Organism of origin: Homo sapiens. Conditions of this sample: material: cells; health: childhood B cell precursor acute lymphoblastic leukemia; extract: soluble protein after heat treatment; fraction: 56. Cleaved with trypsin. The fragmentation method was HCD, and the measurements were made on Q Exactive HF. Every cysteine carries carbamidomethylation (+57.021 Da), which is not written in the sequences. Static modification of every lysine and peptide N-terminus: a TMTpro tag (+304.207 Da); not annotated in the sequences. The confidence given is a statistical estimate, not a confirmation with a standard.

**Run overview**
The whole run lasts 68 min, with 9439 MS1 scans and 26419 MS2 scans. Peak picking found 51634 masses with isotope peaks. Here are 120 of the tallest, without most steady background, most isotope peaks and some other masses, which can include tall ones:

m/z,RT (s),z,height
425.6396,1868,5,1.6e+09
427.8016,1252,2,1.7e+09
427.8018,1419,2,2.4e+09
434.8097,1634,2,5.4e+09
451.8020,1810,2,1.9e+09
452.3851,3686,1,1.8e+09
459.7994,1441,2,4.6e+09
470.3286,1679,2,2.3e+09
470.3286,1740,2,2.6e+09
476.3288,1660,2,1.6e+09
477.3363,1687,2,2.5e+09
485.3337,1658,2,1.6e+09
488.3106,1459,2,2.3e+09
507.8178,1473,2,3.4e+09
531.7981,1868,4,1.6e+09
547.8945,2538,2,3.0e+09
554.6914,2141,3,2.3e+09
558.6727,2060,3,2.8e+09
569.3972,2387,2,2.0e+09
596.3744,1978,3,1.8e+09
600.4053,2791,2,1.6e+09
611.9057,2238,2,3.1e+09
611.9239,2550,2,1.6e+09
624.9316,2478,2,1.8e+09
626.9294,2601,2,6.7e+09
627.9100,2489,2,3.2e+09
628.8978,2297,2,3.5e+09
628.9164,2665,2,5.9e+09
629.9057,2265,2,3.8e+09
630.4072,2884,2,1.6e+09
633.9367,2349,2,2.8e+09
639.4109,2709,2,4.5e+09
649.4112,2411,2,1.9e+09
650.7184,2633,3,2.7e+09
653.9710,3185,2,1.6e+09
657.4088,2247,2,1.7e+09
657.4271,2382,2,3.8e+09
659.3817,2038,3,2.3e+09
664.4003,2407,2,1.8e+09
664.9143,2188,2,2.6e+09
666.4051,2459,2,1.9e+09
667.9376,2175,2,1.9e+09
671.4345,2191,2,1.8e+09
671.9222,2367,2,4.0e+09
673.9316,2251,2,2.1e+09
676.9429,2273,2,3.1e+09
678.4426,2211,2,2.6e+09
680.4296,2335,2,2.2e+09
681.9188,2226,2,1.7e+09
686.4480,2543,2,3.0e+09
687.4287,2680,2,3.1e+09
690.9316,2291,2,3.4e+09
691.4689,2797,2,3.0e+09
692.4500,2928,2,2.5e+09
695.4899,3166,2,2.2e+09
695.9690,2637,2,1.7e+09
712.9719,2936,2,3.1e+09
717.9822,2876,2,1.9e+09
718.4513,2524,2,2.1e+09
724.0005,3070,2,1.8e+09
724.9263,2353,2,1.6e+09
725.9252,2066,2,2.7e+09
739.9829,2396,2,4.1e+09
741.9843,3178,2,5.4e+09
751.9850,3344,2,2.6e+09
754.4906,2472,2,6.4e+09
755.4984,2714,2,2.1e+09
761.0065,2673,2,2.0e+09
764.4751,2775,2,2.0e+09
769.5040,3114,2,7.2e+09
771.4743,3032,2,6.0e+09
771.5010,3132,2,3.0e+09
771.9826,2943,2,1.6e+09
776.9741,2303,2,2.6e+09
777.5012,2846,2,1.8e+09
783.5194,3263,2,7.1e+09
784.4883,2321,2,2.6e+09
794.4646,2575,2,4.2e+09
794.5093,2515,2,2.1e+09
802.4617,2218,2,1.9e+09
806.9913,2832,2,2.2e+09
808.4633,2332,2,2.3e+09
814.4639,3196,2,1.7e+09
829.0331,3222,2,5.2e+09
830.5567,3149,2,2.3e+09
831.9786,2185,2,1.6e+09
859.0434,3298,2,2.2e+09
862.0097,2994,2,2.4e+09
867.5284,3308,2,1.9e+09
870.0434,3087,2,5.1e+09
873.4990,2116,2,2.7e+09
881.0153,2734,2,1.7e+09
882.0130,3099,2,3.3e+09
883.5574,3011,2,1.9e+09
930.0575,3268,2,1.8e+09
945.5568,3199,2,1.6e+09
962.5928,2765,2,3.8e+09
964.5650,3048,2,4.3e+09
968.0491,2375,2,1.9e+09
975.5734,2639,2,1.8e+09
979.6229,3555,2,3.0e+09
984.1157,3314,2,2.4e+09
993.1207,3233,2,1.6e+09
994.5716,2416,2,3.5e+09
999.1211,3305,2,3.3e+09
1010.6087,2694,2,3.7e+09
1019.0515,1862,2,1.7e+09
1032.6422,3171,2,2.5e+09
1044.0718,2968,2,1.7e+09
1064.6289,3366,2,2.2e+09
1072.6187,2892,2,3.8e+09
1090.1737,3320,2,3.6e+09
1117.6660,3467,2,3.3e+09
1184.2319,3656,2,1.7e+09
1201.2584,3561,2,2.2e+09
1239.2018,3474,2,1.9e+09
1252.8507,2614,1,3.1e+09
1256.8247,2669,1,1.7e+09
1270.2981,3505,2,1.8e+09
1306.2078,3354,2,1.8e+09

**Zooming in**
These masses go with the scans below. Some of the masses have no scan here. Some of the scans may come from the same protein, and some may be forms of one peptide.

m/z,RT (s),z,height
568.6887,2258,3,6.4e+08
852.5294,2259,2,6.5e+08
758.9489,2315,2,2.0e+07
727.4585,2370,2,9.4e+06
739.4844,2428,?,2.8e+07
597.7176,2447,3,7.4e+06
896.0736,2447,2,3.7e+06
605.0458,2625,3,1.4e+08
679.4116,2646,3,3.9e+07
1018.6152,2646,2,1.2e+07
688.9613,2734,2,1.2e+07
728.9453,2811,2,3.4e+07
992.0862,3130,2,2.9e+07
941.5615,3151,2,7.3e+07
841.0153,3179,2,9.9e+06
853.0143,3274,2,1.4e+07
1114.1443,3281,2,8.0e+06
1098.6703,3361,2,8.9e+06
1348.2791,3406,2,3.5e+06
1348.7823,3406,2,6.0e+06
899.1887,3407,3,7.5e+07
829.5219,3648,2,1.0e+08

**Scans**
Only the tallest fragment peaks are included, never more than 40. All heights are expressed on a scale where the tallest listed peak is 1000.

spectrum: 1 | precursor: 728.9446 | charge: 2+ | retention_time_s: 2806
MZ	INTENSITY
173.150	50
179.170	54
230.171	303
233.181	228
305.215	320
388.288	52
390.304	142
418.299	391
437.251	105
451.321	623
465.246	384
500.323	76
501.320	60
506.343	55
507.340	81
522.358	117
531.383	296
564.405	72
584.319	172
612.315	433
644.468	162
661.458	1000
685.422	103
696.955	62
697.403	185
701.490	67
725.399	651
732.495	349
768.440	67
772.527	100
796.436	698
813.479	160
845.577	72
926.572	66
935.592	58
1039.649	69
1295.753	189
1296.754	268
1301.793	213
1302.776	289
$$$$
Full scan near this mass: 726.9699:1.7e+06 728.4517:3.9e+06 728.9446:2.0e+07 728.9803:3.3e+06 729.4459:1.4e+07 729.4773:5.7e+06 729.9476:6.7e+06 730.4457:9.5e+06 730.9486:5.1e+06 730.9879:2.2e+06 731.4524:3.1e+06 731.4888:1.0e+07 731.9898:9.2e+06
Assignment: CFLAPLK
Chance of being right: 99%
What each peak is:
305.22 → cleaved tag
437.25 → a1
451.32 → y1
465.25 → b1
564.41 → y2
584.32 → a2
612.32 → b2
661.46 → y3
697.40 → a3
725.40 → b3
732.50 → y4
768.44 → a4
796.44 → b4
845.58 → y5

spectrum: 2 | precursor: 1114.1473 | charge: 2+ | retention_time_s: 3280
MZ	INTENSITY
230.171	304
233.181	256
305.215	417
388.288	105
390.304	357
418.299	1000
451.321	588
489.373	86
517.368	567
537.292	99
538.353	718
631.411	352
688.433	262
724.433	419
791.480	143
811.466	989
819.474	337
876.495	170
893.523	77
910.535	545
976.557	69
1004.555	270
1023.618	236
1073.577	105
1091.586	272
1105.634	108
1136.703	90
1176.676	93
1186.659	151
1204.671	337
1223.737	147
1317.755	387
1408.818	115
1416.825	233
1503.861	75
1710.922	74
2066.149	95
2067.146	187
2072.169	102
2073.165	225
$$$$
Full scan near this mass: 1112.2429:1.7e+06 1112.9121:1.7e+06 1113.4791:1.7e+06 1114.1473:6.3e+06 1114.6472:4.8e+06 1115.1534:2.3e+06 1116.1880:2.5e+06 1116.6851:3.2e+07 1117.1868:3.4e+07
Assignment: LVNGMGQSLIVSWSK
Chance of being right: 99%
What each peak is:
305.22 → cleaved tag
390.30 → a1
418.30 → b1
451.32 → y1
489.37 → a2
517.37 → b2
538.35 → y2
631.41 → b3
688.43 → b4
724.43 → y3
791.48 → a5
811.47 → y4
819.47 → b5
876.50 → b6
910.54 → y5
976.56 → a7
1004.56 → b7
1023.62 → y6
1073.58 → b8-H2O
1091.59 → b8
1105.63 → prec-NH3^2+
1136.70 → y7
1176.68 → a9
1186.66 → b9-H2O
1204.67 → b9
1223.74 → y8
1317.76 → b10
1408.82 → y10
1416.83 → b11
1503.86 → b12
1710.92 → y13

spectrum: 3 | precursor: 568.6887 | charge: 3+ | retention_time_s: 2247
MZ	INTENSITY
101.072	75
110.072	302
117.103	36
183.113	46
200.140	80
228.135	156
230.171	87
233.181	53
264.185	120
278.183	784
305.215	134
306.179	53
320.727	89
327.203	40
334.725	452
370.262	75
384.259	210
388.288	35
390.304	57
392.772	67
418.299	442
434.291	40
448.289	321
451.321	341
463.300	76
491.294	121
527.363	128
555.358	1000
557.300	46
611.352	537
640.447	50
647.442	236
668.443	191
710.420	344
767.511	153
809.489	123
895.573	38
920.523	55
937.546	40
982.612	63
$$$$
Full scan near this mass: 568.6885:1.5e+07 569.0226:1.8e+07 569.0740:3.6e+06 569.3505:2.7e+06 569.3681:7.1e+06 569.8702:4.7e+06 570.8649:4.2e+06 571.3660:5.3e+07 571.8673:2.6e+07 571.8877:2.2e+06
Assignment: LHIVQVVCK
Chance of being right: 99%
What each peak is:
101.07 → imm. Q
110.07 → imm. H
200.14 → int. VQ-CO
228.14 → int. VQ
278.18 → b2^2+
305.22 → cleaved tag
306.18 → y2^2+
327.20 → int. VQV
334.73 → b3^2+
384.26 → b4^2+
390.30 → a1
418.30 → b1
434.29 → y1-NH3
448.29 → b5^2+
451.32 → y1
527.36 → a2
555.36 → b2
611.35 → y2
640.45 → a3
668.44 → b3
710.42 → y3
767.51 → b4
809.49 → y4
895.57 → b5
920.52 → y5-NH3
937.55 → y5

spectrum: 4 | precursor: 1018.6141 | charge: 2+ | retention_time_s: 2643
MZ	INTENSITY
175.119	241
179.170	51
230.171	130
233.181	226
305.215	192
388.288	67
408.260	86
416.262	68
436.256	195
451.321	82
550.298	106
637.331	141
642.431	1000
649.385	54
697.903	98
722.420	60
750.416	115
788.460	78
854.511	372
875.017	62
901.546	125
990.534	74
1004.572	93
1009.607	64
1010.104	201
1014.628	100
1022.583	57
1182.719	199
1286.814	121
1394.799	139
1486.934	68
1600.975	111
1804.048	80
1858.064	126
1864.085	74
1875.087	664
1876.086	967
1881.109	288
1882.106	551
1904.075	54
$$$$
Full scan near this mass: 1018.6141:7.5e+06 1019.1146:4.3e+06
Assignment: MNSIKPDLIQLR
Chance of being right: 99%
What each peak is:
175.12 → y1
305.22 → cleaved tag
408.26 → a1
416.26 → y3
436.26 → b1
550.30 → b2
637.33 → b3
642.43 → y5
697.90 → b7^2+
722.42 → a4
750.42 → b4
854.51 → y7
875.02 → b10^2+
1009.61 → prec-H2O^2+
1010.10 → prec-NH3^2+
1182.72 → b5
1286.81 → y8
1394.80 → b7
1486.93 → y10
1600.98 → y11

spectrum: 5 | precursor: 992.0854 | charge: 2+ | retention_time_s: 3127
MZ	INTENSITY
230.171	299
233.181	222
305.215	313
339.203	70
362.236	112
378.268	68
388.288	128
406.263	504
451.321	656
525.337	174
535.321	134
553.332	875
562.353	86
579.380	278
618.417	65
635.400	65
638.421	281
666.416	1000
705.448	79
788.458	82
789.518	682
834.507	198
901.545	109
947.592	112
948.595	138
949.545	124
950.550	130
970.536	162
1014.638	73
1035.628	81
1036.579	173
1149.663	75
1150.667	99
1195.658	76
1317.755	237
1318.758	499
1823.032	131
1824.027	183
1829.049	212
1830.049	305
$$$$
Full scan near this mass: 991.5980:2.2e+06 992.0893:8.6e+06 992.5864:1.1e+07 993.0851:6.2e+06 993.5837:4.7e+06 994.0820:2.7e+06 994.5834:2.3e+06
Assignment: TFLPALSCPLQK
Chance of being right: 99%
What each peak is:
305.22 → cleaved tag
339.20 → int. PLQ
378.27 → a1
406.26 → b1
451.32 → y1
525.34 → a2
535.32 → b2-H2O
553.33 → b2
562.35 → y2-NH3
579.38 → y2
638.42 → a3
666.42 → b3
789.52 → y4
834.51 → b5
947.59 → b6
949.55 → y5
950.55 → y5 isotope
1036.58 → y6
1149.66 → y7
1150.67 → y7 isotope
1317.76 → y9

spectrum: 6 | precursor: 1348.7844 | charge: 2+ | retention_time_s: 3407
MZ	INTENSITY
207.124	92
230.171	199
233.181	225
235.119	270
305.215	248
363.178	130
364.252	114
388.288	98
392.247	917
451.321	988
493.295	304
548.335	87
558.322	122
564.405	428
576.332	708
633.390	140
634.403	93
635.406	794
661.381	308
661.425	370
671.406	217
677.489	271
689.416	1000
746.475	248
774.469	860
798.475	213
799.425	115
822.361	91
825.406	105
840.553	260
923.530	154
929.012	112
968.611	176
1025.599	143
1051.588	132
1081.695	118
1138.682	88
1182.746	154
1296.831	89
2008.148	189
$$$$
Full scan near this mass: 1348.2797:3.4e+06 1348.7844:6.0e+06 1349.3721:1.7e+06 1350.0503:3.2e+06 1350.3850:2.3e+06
Assignment: SPSIPHQYWLTLQYLLK at M+1
Chance of being right: 99%
What each peak is:
207.12 → int. PH-CO
235.12 → int. PH
305.22 → cleaved tag
363.18 → int. PHQ
364.25 → a1
392.25 → b1
451.32 → y1
548.34 → a3
558.32 → b3-H2O
564.41 → y2
576.33 → b3
661.43 → a4
671.41 → b4-H2O
677.49 → y3
689.42 → b4
799.43 → b11-NH3^2+
825.41 → int. PHQYWL
840.55 → y4
923.53 → b6
968.61 → y5
1051.59 → b7
1081.70 → y6
1182.75 → y7

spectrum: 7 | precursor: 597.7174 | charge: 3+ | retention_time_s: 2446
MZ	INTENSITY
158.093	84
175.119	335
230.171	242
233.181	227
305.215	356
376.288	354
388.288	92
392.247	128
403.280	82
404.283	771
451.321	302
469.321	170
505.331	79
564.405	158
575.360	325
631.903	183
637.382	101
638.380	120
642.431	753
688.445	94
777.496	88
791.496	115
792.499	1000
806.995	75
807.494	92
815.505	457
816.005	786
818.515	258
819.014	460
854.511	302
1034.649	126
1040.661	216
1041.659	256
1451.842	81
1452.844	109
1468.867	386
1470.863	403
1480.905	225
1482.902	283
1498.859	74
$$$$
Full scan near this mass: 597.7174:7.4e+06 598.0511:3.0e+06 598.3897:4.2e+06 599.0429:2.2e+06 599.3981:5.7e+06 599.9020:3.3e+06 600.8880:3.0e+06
Against scan 4, the neutral mass is about 245.08 Da lighter. Recurring here: that scan's y1, y5 and y7. Moved by the same mass, divided by the ion's charge: that scan's b3 to 392.25 (b1 here), b4 to 505.33 (b2 here), b7^2+ to 575.36 (b5^2+ here).
Assignment: SIKPDLIQLR
Chance of being right: 99%
What each peak is:
158.09 → y1-NH3
175.12 → y1
305.22 → cleaved tag
392.25 → b1
469.32 → b3^2+
505.33 → b2
575.36 → b5^2+
631.90 → b6^2+
642.43 → y5
688.45 → b7^2+
854.51 → y7

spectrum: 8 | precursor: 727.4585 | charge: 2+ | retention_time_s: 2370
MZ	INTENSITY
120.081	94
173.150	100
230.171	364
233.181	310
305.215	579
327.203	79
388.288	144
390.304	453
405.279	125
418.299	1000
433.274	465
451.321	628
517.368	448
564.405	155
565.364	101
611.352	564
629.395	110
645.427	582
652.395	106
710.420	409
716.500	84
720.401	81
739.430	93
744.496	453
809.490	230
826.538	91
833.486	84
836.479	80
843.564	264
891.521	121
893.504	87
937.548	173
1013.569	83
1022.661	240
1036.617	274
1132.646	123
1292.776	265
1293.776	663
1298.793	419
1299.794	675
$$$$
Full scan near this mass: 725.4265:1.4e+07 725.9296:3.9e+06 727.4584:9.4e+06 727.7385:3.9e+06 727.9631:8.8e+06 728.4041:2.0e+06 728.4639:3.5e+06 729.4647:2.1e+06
Relative to scan 3, the neutral mass is about 250.14 Da lighter. The peaks in common include that scan's b1, y1, y2, y3, y4 and y5. Shifted by that mass: scan 3's b4 to 517.37 (b2 here), b5 to 645.43 (b3 here).
Assignment: IVQVVCK
Chance of being right: 99%
What each peak is:
305.22 → cleaved tag
327.20 → int. VQV
390.30 → a1
418.30 → b1
451.32 → y1
517.37 → b2
611.35 → y2
645.43 → b3
710.42 → y3
716.50 → a4
744.50 → b4
809.49 → y4
826.54 → b5-NH3
843.56 → b5
937.55 → y5
1036.62 → y6

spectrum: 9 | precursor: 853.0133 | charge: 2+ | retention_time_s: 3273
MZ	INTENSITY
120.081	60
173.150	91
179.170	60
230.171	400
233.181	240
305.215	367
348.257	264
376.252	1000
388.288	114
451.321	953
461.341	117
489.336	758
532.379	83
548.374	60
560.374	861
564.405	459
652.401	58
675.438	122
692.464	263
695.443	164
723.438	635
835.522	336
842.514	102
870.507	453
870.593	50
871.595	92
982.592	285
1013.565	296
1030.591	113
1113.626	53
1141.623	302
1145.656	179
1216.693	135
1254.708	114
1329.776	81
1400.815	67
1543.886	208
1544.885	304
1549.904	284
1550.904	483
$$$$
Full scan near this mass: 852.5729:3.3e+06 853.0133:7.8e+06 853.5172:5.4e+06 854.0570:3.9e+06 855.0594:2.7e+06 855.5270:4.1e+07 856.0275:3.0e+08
Assignment: ALAYFE(me)QLK
Chance of being right: 90%
What each peak is:
120.08 → imm. F
305.22 → cleaved tag
348.26 → a1
376.25 → b1
451.32 → y1
461.34 → a2
489.34 → b2
532.38 → a3
560.37 → b3
564.41 → y2
675.44 → y3-NH3
692.46 → y3
695.44 → a4
723.44 → b4
835.52 → y4
842.51 → a5
870.51 → b5
982.59 → y5
1013.57 → b6
1113.63 → a7
1141.62 → b7
1145.66 → y6
1216.69 → y7
1254.71 → b8
1329.78 → y8

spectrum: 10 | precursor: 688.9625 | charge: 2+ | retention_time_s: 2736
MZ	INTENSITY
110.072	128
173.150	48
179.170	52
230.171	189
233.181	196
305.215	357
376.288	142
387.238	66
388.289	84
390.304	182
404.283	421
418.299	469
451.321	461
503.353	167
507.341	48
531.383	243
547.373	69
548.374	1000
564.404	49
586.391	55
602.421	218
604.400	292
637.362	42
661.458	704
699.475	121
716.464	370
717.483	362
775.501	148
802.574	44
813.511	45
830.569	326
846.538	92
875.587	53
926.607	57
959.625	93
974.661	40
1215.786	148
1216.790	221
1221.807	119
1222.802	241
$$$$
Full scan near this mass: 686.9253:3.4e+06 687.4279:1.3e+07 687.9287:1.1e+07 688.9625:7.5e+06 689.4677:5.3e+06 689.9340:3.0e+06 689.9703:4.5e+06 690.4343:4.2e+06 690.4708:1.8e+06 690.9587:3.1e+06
Assignment: LLANPLK
Chance of being right: 99%
What each peak is:
305.22 → cleaved tag
390.30 → a1
418.30 → b1
451.32 → y1
531.38 → b2
547.37 → y2-NH3
564.40 → y2
602.42 → b3
661.46 → y3
716.46 → b4
775.50 → y4
813.51 → b5
846.54 → y5
926.61 → b6
959.63 → y6

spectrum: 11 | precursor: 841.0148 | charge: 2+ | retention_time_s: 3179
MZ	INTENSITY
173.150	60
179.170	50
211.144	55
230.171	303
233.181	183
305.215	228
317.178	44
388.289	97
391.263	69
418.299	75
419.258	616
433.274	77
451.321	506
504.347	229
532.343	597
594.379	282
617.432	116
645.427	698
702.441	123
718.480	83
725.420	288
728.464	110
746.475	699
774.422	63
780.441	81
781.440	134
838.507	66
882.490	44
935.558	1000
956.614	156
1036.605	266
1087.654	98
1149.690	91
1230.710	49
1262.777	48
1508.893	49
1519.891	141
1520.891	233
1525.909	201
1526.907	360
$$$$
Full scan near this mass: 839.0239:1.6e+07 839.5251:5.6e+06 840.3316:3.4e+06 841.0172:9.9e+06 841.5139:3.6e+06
Assignment: NLLTPLME(me)K
Chance of being right: 90%
What each peak is:
211.14 → int. PL
305.22 → cleaved tag
391.26 → a1
419.26 → b1
451.32 → y1
504.35 → a2
532.34 → b2
594.38 → y2
617.43 → a3
645.43 → b3
718.48 → a4
725.42 → y3
728.46 → b4-H2O
746.48 → b4
838.51 → y4
935.56 → y5
956.61 → b6
1036.61 → y6
1087.65 → b7
1149.69 → y7
1230.71 → b8
1262.78 → y8

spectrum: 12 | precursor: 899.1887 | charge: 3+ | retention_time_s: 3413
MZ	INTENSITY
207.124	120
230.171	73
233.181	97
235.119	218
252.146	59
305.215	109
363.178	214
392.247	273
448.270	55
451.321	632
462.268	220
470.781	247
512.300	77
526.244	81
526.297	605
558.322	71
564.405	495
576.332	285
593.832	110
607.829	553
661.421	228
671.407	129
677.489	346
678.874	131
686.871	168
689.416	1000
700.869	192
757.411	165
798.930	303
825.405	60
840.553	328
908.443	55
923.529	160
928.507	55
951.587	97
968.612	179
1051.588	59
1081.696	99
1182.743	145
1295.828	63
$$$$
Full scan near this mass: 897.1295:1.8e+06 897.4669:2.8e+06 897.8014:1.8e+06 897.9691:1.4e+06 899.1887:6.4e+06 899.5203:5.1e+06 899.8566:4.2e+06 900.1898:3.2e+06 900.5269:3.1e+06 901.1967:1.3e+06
Assignment: SPSIPHQYWLTLQYLLK
Chance of being right: 99%
What each peak is:
207.12 → int. PH-CO
235.12 → int. PH
305.22 → cleaved tag
363.18 → int. PHQ
392.25 → b1
451.32 → y1
462.27 → b6^2+
526.24 → int. PHQY
526.30 → b7^2+
558.32 → b3-H2O
564.41 → y2
576.33 → b3
607.83 → b8^2+
661.42 → a4
671.41 → b4-H2O
677.49 → y3
689.42 → b4
700.87 → b9^2+
757.41 → b10^2+
798.93 → b11-H2O^2+
825.41 → int. PHQYWL
840.55 → y4
923.53 → b6
928.51 → b13^2+
951.59 → y5-NH3
968.61 → y5
1051.59 → b7
1081.70 → y6
1182.74 → y7
1295.83 → y8

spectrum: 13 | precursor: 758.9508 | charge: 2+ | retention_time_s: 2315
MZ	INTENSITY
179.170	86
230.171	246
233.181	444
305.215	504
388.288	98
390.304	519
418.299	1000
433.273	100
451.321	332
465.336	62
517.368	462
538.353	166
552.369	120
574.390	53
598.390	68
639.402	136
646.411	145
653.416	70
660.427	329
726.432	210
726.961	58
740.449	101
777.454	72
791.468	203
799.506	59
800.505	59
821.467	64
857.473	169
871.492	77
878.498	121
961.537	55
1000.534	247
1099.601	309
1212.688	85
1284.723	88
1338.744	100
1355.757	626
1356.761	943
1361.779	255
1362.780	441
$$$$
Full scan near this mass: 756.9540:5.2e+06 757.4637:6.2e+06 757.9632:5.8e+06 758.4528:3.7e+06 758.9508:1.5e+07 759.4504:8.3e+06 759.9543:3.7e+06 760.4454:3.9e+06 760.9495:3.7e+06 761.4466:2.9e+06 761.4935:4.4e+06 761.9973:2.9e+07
Assignment: IVE(me)MSTSK
Chance of being right: 90%
What each peak is:
305.22 → cleaved tag
390.30 → a1
418.30 → b1
451.32 → y1
517.37 → b2
538.35 → y2
639.40 → y3
660.43 → b3
726.43 → y4
791.47 → b4
857.47 → y5
878.50 → b5
961.54 → b6-H2O
1000.53 → y6
1099.60 → y7

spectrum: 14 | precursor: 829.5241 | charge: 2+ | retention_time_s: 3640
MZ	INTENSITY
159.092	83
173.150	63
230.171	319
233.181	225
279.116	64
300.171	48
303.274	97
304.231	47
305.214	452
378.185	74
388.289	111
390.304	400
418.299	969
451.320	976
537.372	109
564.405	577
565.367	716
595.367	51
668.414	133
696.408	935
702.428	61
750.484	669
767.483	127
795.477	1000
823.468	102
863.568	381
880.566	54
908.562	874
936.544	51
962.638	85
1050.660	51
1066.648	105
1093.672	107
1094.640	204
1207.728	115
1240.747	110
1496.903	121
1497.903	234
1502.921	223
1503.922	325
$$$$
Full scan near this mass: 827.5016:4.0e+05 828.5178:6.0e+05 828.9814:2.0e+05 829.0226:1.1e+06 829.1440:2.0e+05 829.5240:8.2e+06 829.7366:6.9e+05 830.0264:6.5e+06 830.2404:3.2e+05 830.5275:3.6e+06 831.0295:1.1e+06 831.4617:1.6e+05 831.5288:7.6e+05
Assignment: LFMVLWLK
Chance of being right: 99%
What each peak is:
159.09 → imm. W
279.12 → int. FM
300.17 → int. LW
305.21 → cleaved tag
378.19 → int. FMV
390.30 → a1
418.30 → b1
451.32 → y1
537.37 → a2
564.41 → y2
565.37 → b2
668.41 → a3
696.41 → b3
750.48 → y3
767.48 → a4
795.48 → b4
863.57 → y4
880.57 → a5
908.56 → b5
962.64 → y5
1066.65 → a6
1093.67 → y6
1094.64 → b6
1207.73 → b7
1240.75 → y7

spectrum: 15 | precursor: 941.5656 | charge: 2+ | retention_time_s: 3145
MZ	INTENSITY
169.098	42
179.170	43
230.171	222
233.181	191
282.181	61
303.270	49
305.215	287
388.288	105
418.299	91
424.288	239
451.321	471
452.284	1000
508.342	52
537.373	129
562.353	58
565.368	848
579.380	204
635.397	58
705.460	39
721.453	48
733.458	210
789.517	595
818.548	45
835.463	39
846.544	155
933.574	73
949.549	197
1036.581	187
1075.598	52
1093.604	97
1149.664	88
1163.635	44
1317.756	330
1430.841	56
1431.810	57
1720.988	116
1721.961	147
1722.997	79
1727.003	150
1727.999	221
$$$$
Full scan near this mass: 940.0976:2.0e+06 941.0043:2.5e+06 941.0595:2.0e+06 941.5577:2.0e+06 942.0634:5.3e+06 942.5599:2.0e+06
Against scan 5, this peptide measures about 101.04 Da lighter. Recurring here: scan 5's y1, y2, y4, y5, y6, y7 and y9. Shifted by that mass: that scan's b2 to 452.28 (b1 here), b3 to 565.37 (b2 here), b5 to 733.46 (b4 here), b6 to 846.54 (b5 here).
Assignment: FLPALSCPLQK
Chance of being right: 99%
What each peak is:
169.10 → int. PA
282.18 → int. LPA
305.22 → cleaved tag
424.29 → a1
451.32 → y1
452.28 → b1
537.37 → a2
562.35 → y2-NH3
565.37 → b2
579.38 → y2
705.46 → a4
733.46 → b4
789.52 → y4
818.55 → a5
846.54 → b5
933.57 → b6
949.55 → y5
1036.58 → y6
1075.60 → b7-H2O
1093.60 → b7
1149.66 → y7
1317.76 → y9
1430.84 → y10
1431.81 → b10

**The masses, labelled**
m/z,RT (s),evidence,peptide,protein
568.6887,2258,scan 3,LHIVQVVCK,CLIC1
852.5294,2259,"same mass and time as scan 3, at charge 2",LHIVQVVCK,CLIC1
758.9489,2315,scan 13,IVE(me)MSTSK,EIF5A (or a close relative)
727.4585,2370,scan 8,IVQVVCK,CLIC1
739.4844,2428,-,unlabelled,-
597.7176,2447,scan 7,SIKPDLIQLR,PIK3R1 (or a close relative)
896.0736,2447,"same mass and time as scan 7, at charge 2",SIKPDLIQLR,PIK3R1 (or a close relative)
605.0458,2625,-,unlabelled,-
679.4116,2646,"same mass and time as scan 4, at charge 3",MNSIKPDLIQLR,PIK3R1 (or a close relative)
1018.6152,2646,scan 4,MNSIKPDLIQLR,PIK3R1 (or a close relative)
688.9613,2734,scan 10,LLANPLK,GGA3
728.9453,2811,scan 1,CFLAPLK,XPOT
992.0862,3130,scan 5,TFLPALSCPLQK,XPOT
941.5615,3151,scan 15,FLPALSCPLQK,XPOT
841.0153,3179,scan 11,NLLTPLME(me)K,XPOT
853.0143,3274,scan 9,ALAYFE(me)QLK,XPOT
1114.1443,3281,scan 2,LVNGMGQSLIVSWSK,XPOT
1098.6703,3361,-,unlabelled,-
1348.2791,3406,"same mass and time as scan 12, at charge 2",SPSIPHQYWLTLQYLLK,PIK3R1
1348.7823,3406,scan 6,SPSIPHQYWLTLQYLLK at M+1,PIK3R1
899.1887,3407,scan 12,SPSIPHQYWLTLQYLLK,PIK3R1
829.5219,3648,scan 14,LFMVLWLK,CLIC1

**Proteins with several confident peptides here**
- Scans 1, 2, 5, 9, 11 and 15: 6 peptides of Exportin-T (XPOT, O43592). These scans cover residues 21-29, 294-308, 619-627, 686-697 and 877-883 of its 962 residues.
- Scans 3, 8 and 14: 3 peptides of Chloride intracellular channel protein 1 (CLIC1, O00299). These scans cover residues 30-37 and 184-192 of its 241 residues.
- Scans 4, 6, 7 and 12: 3 peptides of Phosphatidylinositol 3-kinase regulatory subunit alpha (PIK3R1, P27986). These scans cover residues 229-245 and 563-574 of its 724 residues. 2 of the peptides could also come from a close relative.